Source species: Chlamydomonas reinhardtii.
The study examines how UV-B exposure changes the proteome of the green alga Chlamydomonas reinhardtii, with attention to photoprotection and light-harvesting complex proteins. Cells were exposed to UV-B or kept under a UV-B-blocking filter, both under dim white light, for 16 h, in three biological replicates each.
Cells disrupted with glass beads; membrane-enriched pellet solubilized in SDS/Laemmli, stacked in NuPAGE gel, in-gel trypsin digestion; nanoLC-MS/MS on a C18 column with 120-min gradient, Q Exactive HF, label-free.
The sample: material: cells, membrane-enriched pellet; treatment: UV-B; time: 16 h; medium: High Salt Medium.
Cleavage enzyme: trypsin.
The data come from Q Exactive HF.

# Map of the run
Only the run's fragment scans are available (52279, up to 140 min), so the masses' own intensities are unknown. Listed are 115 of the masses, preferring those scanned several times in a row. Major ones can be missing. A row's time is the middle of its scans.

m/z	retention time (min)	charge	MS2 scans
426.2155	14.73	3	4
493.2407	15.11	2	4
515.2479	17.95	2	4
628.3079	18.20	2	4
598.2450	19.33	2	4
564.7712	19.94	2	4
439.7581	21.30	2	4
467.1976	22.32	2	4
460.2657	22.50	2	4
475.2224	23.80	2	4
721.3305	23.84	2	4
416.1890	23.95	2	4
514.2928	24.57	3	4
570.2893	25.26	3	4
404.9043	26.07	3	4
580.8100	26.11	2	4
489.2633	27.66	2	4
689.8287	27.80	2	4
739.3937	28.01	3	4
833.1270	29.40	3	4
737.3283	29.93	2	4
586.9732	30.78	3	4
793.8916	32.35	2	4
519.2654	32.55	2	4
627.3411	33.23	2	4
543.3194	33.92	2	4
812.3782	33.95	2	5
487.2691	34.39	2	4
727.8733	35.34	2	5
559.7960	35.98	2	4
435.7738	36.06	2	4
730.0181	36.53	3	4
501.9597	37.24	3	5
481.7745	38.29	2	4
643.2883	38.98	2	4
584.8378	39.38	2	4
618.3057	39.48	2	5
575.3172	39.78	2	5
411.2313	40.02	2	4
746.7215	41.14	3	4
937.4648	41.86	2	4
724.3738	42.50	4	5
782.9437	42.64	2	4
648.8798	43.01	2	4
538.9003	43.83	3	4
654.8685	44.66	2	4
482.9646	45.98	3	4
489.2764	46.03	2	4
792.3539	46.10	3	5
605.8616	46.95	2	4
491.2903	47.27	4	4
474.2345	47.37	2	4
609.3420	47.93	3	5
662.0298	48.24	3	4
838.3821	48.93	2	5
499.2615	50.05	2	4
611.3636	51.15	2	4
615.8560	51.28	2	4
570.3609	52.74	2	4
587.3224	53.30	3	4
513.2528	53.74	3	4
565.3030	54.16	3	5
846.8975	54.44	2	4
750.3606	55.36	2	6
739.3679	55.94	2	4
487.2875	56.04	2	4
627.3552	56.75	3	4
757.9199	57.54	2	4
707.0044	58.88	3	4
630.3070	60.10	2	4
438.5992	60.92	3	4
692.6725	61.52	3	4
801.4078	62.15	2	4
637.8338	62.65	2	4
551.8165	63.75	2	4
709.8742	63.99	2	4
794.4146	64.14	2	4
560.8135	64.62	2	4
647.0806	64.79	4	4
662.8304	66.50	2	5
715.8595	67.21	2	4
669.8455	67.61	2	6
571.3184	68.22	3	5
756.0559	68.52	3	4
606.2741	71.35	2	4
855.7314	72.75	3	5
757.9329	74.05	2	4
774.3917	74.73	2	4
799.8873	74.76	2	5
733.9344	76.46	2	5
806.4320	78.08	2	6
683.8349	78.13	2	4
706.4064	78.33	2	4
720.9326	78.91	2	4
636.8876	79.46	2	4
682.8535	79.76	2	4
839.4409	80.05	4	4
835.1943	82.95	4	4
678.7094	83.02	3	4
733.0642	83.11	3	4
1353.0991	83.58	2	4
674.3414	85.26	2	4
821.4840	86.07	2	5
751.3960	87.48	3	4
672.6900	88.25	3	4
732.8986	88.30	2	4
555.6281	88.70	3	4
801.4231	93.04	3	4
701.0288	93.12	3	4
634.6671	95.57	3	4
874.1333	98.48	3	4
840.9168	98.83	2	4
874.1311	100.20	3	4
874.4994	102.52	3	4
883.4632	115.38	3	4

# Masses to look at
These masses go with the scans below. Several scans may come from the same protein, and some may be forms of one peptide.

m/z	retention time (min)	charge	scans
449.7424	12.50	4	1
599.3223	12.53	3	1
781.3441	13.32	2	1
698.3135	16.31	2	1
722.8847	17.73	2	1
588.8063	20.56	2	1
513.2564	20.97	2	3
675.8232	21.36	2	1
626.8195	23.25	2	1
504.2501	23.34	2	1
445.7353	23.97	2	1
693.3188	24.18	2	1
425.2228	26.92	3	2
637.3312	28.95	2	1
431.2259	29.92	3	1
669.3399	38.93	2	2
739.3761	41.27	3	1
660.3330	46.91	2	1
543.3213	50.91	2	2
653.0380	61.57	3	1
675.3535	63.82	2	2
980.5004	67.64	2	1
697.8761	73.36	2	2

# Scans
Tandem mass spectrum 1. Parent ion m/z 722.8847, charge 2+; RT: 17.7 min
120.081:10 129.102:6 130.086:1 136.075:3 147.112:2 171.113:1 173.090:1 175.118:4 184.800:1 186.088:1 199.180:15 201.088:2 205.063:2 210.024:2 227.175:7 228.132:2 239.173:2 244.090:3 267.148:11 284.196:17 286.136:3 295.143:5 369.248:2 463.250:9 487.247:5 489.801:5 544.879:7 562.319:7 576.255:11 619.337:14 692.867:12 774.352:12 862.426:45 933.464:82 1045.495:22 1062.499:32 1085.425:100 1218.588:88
Annotated peaks:
ion	m/z
y1	147.112
y4	463.250
y5	562.319
y6	619.337
y9	862.426
y10	933.464
y11	1062.499
y13	1218.588
b2	227.175
b3	284.196
y1-H2O	129.102
y1-NH3	130.086
a2	199.180
int. IG	171.113
int. EA-CO	173.090
int. AGG	186.088
int. EA	201.088
int. GGE	244.090
int. GVE	286.136
Proposed peptide: LIGVEAGGEGVNTTK 0.99
Source protein: Tryptophan synthase (CHLRE_03g161400v5, A8IFZ9)

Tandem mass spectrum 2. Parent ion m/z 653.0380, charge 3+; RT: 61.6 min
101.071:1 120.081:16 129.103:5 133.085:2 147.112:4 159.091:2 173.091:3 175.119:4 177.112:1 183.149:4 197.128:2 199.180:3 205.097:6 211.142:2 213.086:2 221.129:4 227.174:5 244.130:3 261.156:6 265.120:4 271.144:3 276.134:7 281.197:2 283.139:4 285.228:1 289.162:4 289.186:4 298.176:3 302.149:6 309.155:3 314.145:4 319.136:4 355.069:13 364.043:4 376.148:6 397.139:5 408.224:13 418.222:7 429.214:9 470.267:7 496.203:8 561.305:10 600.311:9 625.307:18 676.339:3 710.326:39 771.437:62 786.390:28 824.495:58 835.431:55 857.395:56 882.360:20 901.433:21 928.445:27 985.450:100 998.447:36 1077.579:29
Annotated peaks:
ion	m/z
y1	147.112
y5	625.307
y7	835.431
y7^2+	418.222
b10	824.495
y1-H2O	129.103
y5-CH4SO	561.305
y7-CH4SO	771.437
b2-NH3	211.142
b3-H2O	281.197
Q immonium	101.071
Proposed peptide: KVAVLGAAGGIGQPLSMLM[+15.9949]K 0.35; alternatively KVAVLGAAGGIGQPLSM[+15.9949]LMK 0.25
Same sequence; the site is what is uncertain.
Source protein: Malate dehydrogenase, mitochondrial (Q42686), if the peptide is right

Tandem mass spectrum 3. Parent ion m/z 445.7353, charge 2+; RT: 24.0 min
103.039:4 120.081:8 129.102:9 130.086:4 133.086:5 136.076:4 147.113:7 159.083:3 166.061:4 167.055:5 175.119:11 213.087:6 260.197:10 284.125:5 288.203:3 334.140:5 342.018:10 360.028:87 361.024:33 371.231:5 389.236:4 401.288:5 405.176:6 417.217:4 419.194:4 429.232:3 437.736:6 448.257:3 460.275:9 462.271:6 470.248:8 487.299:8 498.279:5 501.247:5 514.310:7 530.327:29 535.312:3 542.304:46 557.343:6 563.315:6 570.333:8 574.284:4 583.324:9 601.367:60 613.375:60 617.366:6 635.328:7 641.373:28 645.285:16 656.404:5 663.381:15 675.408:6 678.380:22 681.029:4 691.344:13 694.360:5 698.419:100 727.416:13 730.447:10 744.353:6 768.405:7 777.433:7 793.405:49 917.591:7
Annotated peaks:
ion	m/z
y1	147.113
y2	260.197
y3	389.236
y4	460.275
y6	678.380
y7	793.405
b2	213.087
b3	284.125
b7	744.353
y1-H2O	129.102
y1-NH3	130.086
y3-H2O	371.231
F immonium	120.081
Proposed peptide: PDAFAELK 0.99
Source protein: Chlorophyll a-b binding protein, chloroplastic (Lhcb3, Q9ZSJ4)

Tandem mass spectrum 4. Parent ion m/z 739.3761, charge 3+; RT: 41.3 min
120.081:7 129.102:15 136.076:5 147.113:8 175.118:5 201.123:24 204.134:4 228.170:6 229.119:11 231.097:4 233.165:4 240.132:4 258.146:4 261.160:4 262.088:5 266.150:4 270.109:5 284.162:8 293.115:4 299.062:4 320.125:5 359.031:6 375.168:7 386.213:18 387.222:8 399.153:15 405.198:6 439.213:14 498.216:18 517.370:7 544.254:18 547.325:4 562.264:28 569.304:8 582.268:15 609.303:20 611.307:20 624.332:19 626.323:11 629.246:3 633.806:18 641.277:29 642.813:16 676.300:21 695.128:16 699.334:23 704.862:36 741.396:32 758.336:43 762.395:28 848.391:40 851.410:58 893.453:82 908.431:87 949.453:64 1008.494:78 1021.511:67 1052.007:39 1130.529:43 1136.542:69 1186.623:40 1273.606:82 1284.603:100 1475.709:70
Annotated peaks:
ion	m/z
y1	147.113
y3	439.213
y5	641.277
y7	851.410
y8	908.431
y9	1021.511
y10	1136.542
y11	1273.606
y16^2+	893.453
y18^2+	1008.494
y19^2+	1052.007
b2	201.123
y1-H2O	129.102
y2-H2O	258.146
y17-NH3^2+	949.453
b3-H2O	284.162
int. DL	229.119
int. TE	231.097
Y immonium	136.076
Proposed peptide: LSTEGVDKIHDLGPLSDYEK 0.99
Source protein: Malate dehydrogenase, mitochondrial (Q42686)

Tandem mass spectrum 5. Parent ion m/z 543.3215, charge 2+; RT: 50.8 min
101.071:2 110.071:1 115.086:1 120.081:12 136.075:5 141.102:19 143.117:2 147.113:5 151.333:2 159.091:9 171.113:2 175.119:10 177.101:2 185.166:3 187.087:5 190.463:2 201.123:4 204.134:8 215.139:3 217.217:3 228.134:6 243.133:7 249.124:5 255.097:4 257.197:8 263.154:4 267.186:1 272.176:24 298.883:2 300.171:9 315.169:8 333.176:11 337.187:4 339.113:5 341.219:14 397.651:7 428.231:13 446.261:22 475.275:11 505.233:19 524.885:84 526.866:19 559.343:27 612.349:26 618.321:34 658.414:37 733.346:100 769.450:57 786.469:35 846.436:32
Annotated peaks:
ion	m/z
y1	147.113
y2	204.134
y3	333.176
y4	446.261
y5	559.343
y6	658.414
y7	786.469
b2	300.171
b3	428.231
y3-H2O	315.169
y7-NH3	769.450
a2	272.176
int. QVL	341.219
Q immonium	101.071
W immonium	159.091
Proposed peptide: IWQVLIEGK 0.99
Source protein: glutamate synthase (ferredoxin) (CHLRE_12g514050v5, A0A2K3D3L7)

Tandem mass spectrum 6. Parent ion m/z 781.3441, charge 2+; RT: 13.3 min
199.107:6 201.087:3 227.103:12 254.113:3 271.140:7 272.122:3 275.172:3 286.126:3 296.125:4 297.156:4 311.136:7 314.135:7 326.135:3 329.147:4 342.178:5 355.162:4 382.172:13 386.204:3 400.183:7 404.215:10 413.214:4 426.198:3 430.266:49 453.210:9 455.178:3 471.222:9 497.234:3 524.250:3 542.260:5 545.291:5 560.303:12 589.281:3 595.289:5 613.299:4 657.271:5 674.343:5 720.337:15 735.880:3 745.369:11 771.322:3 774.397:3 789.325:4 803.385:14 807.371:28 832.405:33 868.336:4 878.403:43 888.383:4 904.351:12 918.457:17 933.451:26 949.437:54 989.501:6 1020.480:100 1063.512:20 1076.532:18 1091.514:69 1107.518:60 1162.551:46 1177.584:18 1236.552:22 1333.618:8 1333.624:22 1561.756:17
Annotated peaks:
ion	m/z
y4	430.266
y5	545.291
y6	674.343
y7	745.369
y8	832.405
y9	933.451
y10	1020.480
y11	1107.518
y12	1236.552
y13	1333.618
b3	326.135
b4	455.178
a2	201.087
int. PES-H2O	296.125
int. PES	314.135
Proposed peptide: [+27.9949]-AEPESSTSAEDPSVK 0.85
Source protein: Cyanobacterial aminoacyl-tRNA synthetase CAAD domain-containing protein (CHLRE_10g433950v5, A8IAW5)

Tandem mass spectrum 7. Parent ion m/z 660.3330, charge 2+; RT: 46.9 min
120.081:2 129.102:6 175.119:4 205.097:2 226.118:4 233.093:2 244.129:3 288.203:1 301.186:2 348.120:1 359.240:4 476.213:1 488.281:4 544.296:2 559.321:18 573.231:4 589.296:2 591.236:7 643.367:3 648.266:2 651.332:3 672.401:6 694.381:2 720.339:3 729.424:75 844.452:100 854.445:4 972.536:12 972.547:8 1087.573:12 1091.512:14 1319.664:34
Annotated peaks:
ion	m/z
y1	175.119
y2	288.203
y3	359.240
y4	488.281
y5	559.321
y6	672.401
y7	729.424
y8	844.452
y9	972.547
y10	1087.573
y10^2+	544.296
b2	233.093
b3	348.120
b4	476.213
b5	591.236
b6	648.266
b5-H2O	573.231
a2	205.097
precursor-H2O^2+	651.332
precursor	1319.664
int. DK	244.129
F immonium	120.081
Proposed peptide: [+27.9949]-GFDKDGLAEALR 0.85
Source protein: Malate dehydrogenase, mitochondrial (Q42686)

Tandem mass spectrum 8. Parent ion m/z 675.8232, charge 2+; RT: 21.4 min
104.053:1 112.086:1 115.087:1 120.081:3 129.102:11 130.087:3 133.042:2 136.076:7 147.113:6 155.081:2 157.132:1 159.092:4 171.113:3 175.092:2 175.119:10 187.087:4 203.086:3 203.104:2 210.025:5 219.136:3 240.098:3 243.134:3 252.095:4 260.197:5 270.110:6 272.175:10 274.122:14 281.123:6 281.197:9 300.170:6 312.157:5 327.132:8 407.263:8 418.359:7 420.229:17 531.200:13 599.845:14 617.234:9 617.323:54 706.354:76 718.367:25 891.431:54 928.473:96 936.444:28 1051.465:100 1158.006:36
Annotated peaks:
ion	m/z
y1	147.113
y2	260.197
y3	420.229
y6	706.354
y8	936.444
y9	1051.465
b2	300.170
y1-H2O	129.102
y1-NH3	130.087
a2	272.175
C(cam) immonium	133.042
W immonium	159.092
Proposed peptide: LWDTETGQC[+57.0215]IK 0.99
Source protein: Pre-mRNA-processing factor 17 (CHLRE_04g226450v5, A0A2K3DUN6)

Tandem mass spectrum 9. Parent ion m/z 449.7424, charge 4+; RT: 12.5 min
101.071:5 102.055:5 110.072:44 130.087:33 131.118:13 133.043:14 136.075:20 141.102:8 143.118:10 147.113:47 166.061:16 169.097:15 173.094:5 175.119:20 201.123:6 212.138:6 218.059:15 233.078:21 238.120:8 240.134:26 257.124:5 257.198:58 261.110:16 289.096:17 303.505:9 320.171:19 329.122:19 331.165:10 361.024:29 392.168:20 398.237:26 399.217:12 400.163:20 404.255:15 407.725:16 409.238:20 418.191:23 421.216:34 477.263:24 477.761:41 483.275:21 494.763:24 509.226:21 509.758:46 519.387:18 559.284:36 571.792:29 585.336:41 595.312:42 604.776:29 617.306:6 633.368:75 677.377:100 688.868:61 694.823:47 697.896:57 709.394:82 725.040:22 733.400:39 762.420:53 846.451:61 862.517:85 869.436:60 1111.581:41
Annotated peaks:
ion	m/z
y1	147.113
y7	677.377
y8^2+	407.725
y12^2+	633.368
y13^2+	697.896
y14^2+	733.400
y1-NH3	130.087
y8-NH3^2+	399.217
int. C[+57.0215]GA	289.096
int. PVHS	421.216
E immonium	102.055
H immonium	110.072
C(cam) immonium	133.043
Proposed peptide: LC[+57.0215]GAEVRPVHSGTATLK 0.90
Source protein: Tryptophan synthase (CHLRE_03g161400v5, A8IFZ9)

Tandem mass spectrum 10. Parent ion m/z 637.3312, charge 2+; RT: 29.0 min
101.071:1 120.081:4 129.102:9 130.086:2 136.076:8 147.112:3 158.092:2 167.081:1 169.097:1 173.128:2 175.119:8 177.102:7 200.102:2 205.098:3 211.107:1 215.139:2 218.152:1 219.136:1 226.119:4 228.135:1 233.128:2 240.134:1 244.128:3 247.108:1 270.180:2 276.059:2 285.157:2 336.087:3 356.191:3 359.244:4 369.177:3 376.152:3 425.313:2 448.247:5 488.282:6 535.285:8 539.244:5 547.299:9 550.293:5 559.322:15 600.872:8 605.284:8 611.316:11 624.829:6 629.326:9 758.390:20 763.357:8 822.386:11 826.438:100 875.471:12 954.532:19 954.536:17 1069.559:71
Against scan 7, the neutral mass is about 46.00 Da lighter. Recurring here: scan 7's y1, y3, y4 and y5.
Annotated peaks:
ion	m/z
y1	175.119
y3	359.244
y4	488.282
y5	559.322
y8	826.438
y9	954.536
y10	1069.559
y10^2+	535.285
b2	205.098
y1-NH3	158.092
a2	177.102
int. KD[-18.0106]	226.119
int. DK	244.128
F immonium	120.081
Proposed peptide: GFDKD[-18.0106]GLAEALR 0.85
Source protein: Malate dehydrogenase, mitochondrial (Q42686)

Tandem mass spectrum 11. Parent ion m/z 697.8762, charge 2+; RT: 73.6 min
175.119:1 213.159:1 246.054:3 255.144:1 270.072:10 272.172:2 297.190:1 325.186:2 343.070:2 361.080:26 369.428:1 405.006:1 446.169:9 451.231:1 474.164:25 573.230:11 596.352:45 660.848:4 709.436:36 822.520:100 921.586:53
Annotated peaks:
ion	m/z
y1	175.119
y2	272.172
y6	596.352
y7	709.436
y8	822.520
y9	921.586
b2	246.054
b3	361.080
b4	474.164
b5	573.230
y2-NH3	255.144
b3-H2O	343.070
a4	446.169
int. LV	213.159
int. PAGV	325.186
Proposed peptide: [+27.9949]-GC[+57.0215]DLVIIPAGVPR 0.85
Source protein: Malate dehydrogenase, mitochondrial (Q42686)

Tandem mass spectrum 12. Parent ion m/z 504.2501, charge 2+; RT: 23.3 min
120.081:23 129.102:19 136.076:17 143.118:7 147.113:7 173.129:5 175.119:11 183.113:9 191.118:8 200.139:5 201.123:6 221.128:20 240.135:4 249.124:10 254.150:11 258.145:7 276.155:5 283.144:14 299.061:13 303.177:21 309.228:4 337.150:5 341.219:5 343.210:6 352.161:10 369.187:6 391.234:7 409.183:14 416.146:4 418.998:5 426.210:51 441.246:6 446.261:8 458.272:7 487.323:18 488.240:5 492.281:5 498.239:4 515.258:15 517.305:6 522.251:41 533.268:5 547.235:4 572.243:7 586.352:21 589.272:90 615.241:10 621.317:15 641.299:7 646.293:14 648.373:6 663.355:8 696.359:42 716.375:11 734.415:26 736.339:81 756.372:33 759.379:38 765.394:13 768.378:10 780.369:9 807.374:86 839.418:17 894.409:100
Annotated peaks:
ion	m/z
y1	175.119
y3	369.187
y4	426.210
y5	589.272
y6	736.339
y7	807.374
y8	894.409
b2	201.123
y3-NH3	352.161
y4-NH3	409.183
y5-NH3	572.243
b2-H2O	183.113
b3-H2O	254.150
a2	173.129
F immonium	120.081
Y immonium	136.076
Proposed peptide: LSAFYGPD[-18.0106]R 0.90
Source protein: Chlorophyll a-b binding protein, chloroplastic (Lhcb3, Q9ZSJ4)

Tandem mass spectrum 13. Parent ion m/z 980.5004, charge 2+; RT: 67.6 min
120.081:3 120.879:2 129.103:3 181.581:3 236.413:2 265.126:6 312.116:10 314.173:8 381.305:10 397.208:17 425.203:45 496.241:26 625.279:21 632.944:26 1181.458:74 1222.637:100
Annotated peaks:
ion	m/z
y10	1222.637
b3	312.116
b4	425.203
b5	496.241
b6	625.279
y1-H2O	129.103
a4	397.208
int. AEI	314.173
F immonium	120.081
Proposed peptide: [-17.0265]-QAEIAELTEEQKEFIAK 0.90
Source protein: Pre-mRNA-processing factor 17 (CHLRE_04g226450v5, A0A2K3DUN6)

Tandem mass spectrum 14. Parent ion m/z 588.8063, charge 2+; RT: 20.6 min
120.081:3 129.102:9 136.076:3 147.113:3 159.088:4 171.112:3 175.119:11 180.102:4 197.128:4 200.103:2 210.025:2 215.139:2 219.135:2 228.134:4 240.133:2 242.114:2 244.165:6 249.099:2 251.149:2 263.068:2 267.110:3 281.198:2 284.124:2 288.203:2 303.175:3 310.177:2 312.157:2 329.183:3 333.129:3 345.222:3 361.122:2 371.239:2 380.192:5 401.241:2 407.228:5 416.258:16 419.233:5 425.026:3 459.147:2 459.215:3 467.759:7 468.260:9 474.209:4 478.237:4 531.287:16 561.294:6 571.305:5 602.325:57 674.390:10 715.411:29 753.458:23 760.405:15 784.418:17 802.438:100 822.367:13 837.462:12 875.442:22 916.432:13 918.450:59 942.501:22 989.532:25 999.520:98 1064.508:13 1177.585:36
Annotated peaks:
ion	m/z
y1	175.119
y2	303.175
y3	416.258
y4	531.287
y5	602.325
y6	715.411
y7	802.438
b2	171.112
b3	228.134
y9-CH4SO	942.501
y10-CH4SO	999.520
Proposed peptide: IGGM[+15.9949]SLADLQR 0.99
Source protein: glutamate synthase (ferredoxin) (CHLRE_12g514050v5, A0A2K3D3L7)

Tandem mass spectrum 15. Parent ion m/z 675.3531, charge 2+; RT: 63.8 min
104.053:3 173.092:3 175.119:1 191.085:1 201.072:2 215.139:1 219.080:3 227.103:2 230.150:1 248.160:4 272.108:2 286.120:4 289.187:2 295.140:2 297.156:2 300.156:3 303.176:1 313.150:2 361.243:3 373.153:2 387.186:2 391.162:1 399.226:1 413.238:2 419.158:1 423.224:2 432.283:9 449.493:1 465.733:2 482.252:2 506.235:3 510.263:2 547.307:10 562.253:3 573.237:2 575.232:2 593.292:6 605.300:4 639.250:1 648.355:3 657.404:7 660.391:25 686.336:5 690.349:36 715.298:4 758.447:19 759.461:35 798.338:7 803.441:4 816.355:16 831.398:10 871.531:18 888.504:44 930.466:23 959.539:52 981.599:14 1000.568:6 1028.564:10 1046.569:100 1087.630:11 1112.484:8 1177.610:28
Annotated peaks:
ion	m/z
y2	248.160
y3	361.243
y4	432.283
y5	547.307
y6	660.391
y7	759.461
y8	888.504
y9	959.539
y10	1046.569
y11	1177.610
b2	173.092
b4	391.162
y2-H2O	230.150
y10-H2O	1028.564
b3-H2O	286.120
b4-H2O	373.153
b6-H2O	573.237
int. MS-CO	191.085
int. LT	215.139
int. MS	219.080
int. AEV	300.156
int. SAEV	387.186
int. AEVL	413.238
int. MSAE	419.158
M immonium	104.053
Proposed peptide: ATMSAEVLDALTK 0.99
Source protein: Malate dehydrogenase, mitochondrial (Q42686)

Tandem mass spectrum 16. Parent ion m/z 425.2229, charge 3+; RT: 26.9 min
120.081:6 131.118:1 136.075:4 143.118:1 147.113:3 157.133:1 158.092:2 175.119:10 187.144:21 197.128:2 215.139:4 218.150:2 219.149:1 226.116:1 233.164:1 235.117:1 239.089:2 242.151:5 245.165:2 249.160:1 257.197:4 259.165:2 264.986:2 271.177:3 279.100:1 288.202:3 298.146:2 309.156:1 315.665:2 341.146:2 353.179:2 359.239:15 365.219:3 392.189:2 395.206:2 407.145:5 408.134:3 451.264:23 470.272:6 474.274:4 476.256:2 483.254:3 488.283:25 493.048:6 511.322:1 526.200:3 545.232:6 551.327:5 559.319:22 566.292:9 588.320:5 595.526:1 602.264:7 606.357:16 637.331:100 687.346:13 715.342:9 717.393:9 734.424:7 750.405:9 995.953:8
Annotated peaks:
ion	m/z
y1	175.119
y2	288.202
y3	359.239
y4	488.283
y5	559.319
y7^2+	365.219
b5	545.232
b6	602.264
b7	715.342
y1-NH3	158.092
y2-NH3	271.177
y4-H2O	470.272
a7	687.346
precursor^2+	637.331
int. GLA	242.151
int. D[-18.0106]KD	341.146
F immonium	120.081
Proposed peptide: GFD[-18.0106]KDGLAEALR 0.45; alternatively GFDKD[-18.0106]GLAEALR 0.45
Same sequence; the site is what is uncertain.
Source protein: Malate dehydrogenase, mitochondrial (Q42686)

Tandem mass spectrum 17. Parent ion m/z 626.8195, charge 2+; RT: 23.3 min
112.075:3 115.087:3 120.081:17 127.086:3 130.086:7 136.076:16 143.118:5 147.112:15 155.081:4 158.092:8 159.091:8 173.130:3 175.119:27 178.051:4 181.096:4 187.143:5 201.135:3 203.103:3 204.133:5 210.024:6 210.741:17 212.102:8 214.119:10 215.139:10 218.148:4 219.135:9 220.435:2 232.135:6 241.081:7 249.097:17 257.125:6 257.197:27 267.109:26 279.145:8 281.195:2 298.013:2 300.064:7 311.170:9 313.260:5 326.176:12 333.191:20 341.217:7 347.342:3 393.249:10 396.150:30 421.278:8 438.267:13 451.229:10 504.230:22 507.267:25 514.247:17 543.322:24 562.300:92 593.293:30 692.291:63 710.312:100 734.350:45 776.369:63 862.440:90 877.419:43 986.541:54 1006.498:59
Annotated peaks:
ion	m/z
y1	147.112
y2	333.191
y4	543.322
y8	986.541
y9^2+	562.300
b2	267.109
b3	396.150
b6	710.312
y1-NH3	130.086
b2-H2O	249.097
b6-H2O	692.291
W immonium	159.091
Proposed peptide: EHELSNPIWK 0.95
Source protein: glutamate synthase (ferredoxin) (CHLRE_12g514050v5, A0A2K3D3L7)

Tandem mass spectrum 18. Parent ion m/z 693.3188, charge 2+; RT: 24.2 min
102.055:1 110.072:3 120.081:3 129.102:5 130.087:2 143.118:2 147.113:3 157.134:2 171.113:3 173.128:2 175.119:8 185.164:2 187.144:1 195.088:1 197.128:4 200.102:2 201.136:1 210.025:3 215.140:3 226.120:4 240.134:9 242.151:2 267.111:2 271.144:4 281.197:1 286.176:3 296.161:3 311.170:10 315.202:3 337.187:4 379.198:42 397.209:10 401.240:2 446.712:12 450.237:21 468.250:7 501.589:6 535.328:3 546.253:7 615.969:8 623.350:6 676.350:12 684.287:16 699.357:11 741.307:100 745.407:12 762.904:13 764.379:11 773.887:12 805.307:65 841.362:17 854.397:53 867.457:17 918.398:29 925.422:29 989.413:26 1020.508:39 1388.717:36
Annotated peaks:
ion	m/z
y1	175.119
y6	805.307
y7	918.398
b3	296.161
b4	397.209
b5	468.250
y5-CH4SO	684.287
y6-CH4SO	741.307
y7-CH4SO	854.397
b4-H2O	379.198
b5-H2O	450.237
int. ALG	242.151
int. ALT	286.176
E immonium	102.055
H immonium	110.072
Proposed peptide: [-17.0265]-QALTALGC[+57.0215]M[+15.9949]EHR 0.90
Source protein: glutamate synthase (ferredoxin) (CHLRE_12g514050v5, A0A2K3D3L7)

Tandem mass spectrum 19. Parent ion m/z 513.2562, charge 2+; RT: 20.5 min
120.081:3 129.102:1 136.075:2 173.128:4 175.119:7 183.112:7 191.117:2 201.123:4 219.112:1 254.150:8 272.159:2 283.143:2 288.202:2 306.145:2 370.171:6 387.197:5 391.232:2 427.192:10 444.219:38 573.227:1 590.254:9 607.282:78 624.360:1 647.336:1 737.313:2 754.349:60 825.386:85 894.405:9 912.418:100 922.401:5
Relative to scan 12, the neutral mass is about 18.01 Da heavier. The peaks in common include scan 12's b2 and y1. Shifted by that mass: scan 12's y3 to 387.197, y4 to 444.219, y5 to 607.282, y6 to 754.349, y7 to 825.386.
Annotated peaks:
ion	m/z
y1	175.119
y3	387.197
y4	444.219
y5	607.282
y6	754.349
y7	825.386
y8	912.418
b2	201.123
b3	272.159
y3-NH3	370.171
y4-NH3	427.192
y5-NH3	590.254
y8-H2O	894.405
b2-H2O	183.112
b3-H2O	254.150
a2	173.128
int. AF-CO	191.117
int. AF	219.112
int. SAF	306.145
F immonium	120.081
Y immonium	136.075
Proposed peptide: LSAFYGPDR 0.99
Source protein: Chlorophyll a-b binding protein, chloroplastic (Lhcb3, Q9ZSJ4)

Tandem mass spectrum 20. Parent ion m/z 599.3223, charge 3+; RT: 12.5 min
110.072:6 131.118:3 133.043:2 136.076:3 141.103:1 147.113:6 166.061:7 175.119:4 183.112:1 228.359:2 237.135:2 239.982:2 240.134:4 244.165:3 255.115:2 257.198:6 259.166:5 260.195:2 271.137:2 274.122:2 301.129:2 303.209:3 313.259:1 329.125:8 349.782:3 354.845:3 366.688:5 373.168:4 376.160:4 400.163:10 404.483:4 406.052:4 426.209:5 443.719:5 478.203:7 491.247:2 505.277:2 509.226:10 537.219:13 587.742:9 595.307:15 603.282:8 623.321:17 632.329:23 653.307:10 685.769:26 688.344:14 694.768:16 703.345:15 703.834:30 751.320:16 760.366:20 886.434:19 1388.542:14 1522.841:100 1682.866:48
Annotated peaks:
ion	m/z
y1	147.113
y2	260.195
y15	1522.841
y16	1682.866
b2	274.122
b12^2+	632.329
b12-H2O^2+	623.321
b15-NH3^2+	760.366
int. VH	237.135
H immonium	110.072
C(cam) immonium	133.043
Proposed peptide: LC[+57.0215]GAEVRPVHSGTATLK 0.55
Source protein: Tryptophan synthase (CHLRE_03g161400v5, A8IFZ9), if the peptide is right

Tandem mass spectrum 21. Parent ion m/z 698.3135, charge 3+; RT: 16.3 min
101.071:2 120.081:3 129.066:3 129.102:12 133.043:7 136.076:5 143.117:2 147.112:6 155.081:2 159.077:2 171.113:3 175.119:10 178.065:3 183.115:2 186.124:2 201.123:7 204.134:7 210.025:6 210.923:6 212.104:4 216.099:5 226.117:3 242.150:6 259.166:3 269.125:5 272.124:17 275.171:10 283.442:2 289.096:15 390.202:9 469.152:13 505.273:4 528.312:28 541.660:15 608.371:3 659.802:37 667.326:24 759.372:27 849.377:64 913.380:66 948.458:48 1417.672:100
Annotated peaks:
ion	m/z
y1	147.112
y2	204.134
y3	275.171
y4	390.202
y13^2+	659.802
y14	1417.672
b2	129.066
b3	289.096
y1-H2O	129.102
y2-H2O	186.124
a2	101.071
C(cam) immonium	133.043
Proposed peptide: AGC[+57.0215]QC[+57.0215]VVLSDRPDGGMDAGK 0.90
Source protein: glutamate synthase (ferredoxin) (CHLRE_12g514050v5, A0A2K3D3L7)

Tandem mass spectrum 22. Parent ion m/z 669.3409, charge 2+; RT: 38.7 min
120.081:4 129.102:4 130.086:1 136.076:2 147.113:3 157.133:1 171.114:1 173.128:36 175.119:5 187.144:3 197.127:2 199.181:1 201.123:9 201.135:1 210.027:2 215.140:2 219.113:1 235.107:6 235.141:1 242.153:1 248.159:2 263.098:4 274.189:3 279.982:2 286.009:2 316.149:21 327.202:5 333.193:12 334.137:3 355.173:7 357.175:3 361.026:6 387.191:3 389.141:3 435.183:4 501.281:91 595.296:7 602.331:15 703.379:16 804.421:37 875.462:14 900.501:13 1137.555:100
Annotated peaks:
ion	m/z
y1	147.113
y2	333.193
y4	501.281
y5	602.331
y6	703.379
y7	804.421
y8	875.462
y10	1137.555
b2	201.123
b3	316.149
y1-H2O	129.102
y1-NH3	130.086
a2	173.128
int. FA	219.113
int. DFA	334.137
int. PAW	355.173
F immonium	120.081
Proposed peptide: TVDFATTTPAWK 0.99
Source protein: NADH dehydrogenase [ubiquinone] iron-sulfur protein 4, mitochondrial (Q6UP29)

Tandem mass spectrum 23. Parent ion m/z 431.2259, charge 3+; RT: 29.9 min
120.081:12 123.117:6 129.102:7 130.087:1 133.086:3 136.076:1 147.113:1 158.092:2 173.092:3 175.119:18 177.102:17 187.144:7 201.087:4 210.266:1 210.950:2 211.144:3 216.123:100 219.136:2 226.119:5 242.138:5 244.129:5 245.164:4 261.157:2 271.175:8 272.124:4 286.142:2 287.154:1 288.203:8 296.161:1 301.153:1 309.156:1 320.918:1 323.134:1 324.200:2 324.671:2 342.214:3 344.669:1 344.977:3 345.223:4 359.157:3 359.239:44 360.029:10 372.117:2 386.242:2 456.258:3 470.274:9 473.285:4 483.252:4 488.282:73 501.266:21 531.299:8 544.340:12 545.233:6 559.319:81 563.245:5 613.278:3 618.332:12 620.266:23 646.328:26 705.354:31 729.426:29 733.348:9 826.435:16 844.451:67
Relative to scan 10, the neutral mass is about 18.01 Da heavier. Recurring here: scan 10's y1, y3, y4 and y5. Moved by the same mass: scan 10's y8 to 844.451.
Annotated peaks:
ion	m/z
y1	175.119
y2	288.203
y3	359.239
y4	488.282
y5	559.319
y7	729.426
y8	844.451
b5	563.245
b6	620.266
b7	733.348
y1-NH3	158.092
y2-NH3	271.175
y3-NH3	342.214
y4-H2O	470.274
y8-H2O	826.435
b5-H2O	545.233
a2	177.102
a7	705.354
int. AE-CO	173.092
int. AE	201.087
int. DK	244.129
int. AEA	272.124
int. DGL	286.142
int. KDG	301.153
int. DKD	359.157
F immonium	120.081
Proposed peptide: GFDKDGLAEALR 0.99
Source protein: Malate dehydrogenase, mitochondrial (Q42686)

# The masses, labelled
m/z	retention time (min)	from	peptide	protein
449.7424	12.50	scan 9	LC[+57.0215]GAEVRPVHSGTATLK	Tryptophan synthase (A8IFZ9)
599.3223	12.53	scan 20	LC[+57.0215]GAEVRPVHSGTATLK (uncertain)	Tryptophan synthase (A8IFZ9), if the peptide is right
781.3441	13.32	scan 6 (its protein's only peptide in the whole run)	[+27.9949]-AEPESSTSAEDPSVK	Cyanobacterial aminoacyl-tRNA synthetase CAAD domain-containing protein (A8IAW5) (rests on one peptide)
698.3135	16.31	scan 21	AGC[+57.0215]QC[+57.0215]VVLSDRPDGGMDAGK	glutamate synthase (ferredoxin) (A0A2K3D3L7)
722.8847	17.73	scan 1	LIGVEAGGEGVNTTK	Tryptophan synthase (A8IFZ9)
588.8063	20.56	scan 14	IGGM[+15.9949]SLADLQR	glutamate synthase (ferredoxin) (A0A2K3D3L7)
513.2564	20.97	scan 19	LSAFYGPDR	Lhcb3
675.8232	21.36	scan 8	LWDTETGQC[+57.0215]IK	Pre-mRNA-processing factor 17 (A0A2K3DUN6)
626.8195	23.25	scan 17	EHELSNPIWK	glutamate synthase (ferredoxin) (A0A2K3D3L7)
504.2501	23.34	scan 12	LSAFYGPD[-18.0106]R	Lhcb3
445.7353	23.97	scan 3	PDAFAELK	Lhcb3
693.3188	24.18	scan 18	[-17.0265]-QALTALGC[+57.0215]M[+15.9949]EHR	glutamate synthase (ferredoxin) (A0A2K3D3L7)
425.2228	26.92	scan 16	GFD[-18.0106]KDGLAEALR (site uncertain)	Malate dehydrogenase, mitochondrial (Q42686)
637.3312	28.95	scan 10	GFDKD[-18.0106]GLAEALR	Malate dehydrogenase, mitochondrial (Q42686)
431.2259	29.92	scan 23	GFDKDGLAEALR	Malate dehydrogenase, mitochondrial (Q42686)
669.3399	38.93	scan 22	TVDFATTTPAWK	NADH dehydrogenase [ubiquinone] iron-sulfur protein 4, mitochondrial (Q6UP29)
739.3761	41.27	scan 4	LSTEGVDKIHDLGPLSDYEK	Malate dehydrogenase, mitochondrial (Q42686)
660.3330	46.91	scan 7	[+27.9949]-GFDKDGLAEALR	Malate dehydrogenase, mitochondrial (Q42686)
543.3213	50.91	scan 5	IWQVLIEGK	glutamate synthase (ferredoxin) (A0A2K3D3L7)
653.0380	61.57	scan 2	KVAVLGAAGGIGQPLSMLM[+15.9949]K (only a guess)	Malate dehydrogenase, mitochondrial (Q42686), if the peptide is right
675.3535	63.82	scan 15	ATMSAEVLDALTK	Malate dehydrogenase, mitochondrial (Q42686)
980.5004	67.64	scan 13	[-17.0265]-QAEIAELTEEQKEFIAK	Pre-mRNA-processing factor 17 (A0A2K3DUN6)
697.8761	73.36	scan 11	[+27.9949]-GC[+57.0215]DLVIIPAGVPR	Malate dehydrogenase, mitochondrial (Q42686)

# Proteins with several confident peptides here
- Scans 1 and 9: 2 peptides of Tryptophan synthase (CHLRE_03g161400v5, A8IFZ9). These scans cover residues 207-223 and 308-322 of its 448 residues. Scan 20 may belong here too.
- Scans 3, 12 and 19: 2 peptides of Chlorophyll a-b binding protein, chloroplastic (Lhcb3, Q9ZSJ4). These scans cover residues 49-57 and 207-214 of its 268 residues.
- Scans 4, 7, 10, 11, 15, 16 and 23: 4 peptides of Malate dehydrogenase, mitochondrial (Q42686). These scans cover residues 117-141, 253-265 and 330-349 of its 373 residues. Scan 2 may belong here too.
- Scans 5, 14, 17, 18 and 21: 5 peptides of glutamate synthase (ferredoxin) (CHLRE_12g514050v5, A0A2K3D3L7). These scans cover residues 123-134, 226-234, 350-359, 705-724 and 864-874 of its 1629 residues.
- Scans 8 and 13: 2 peptides of Pre-mRNA-processing factor 17 (CHLRE_04g226450v5, A0A2K3DUN6). These scans cover residues 204-220 and 353-363 of its 576 residues.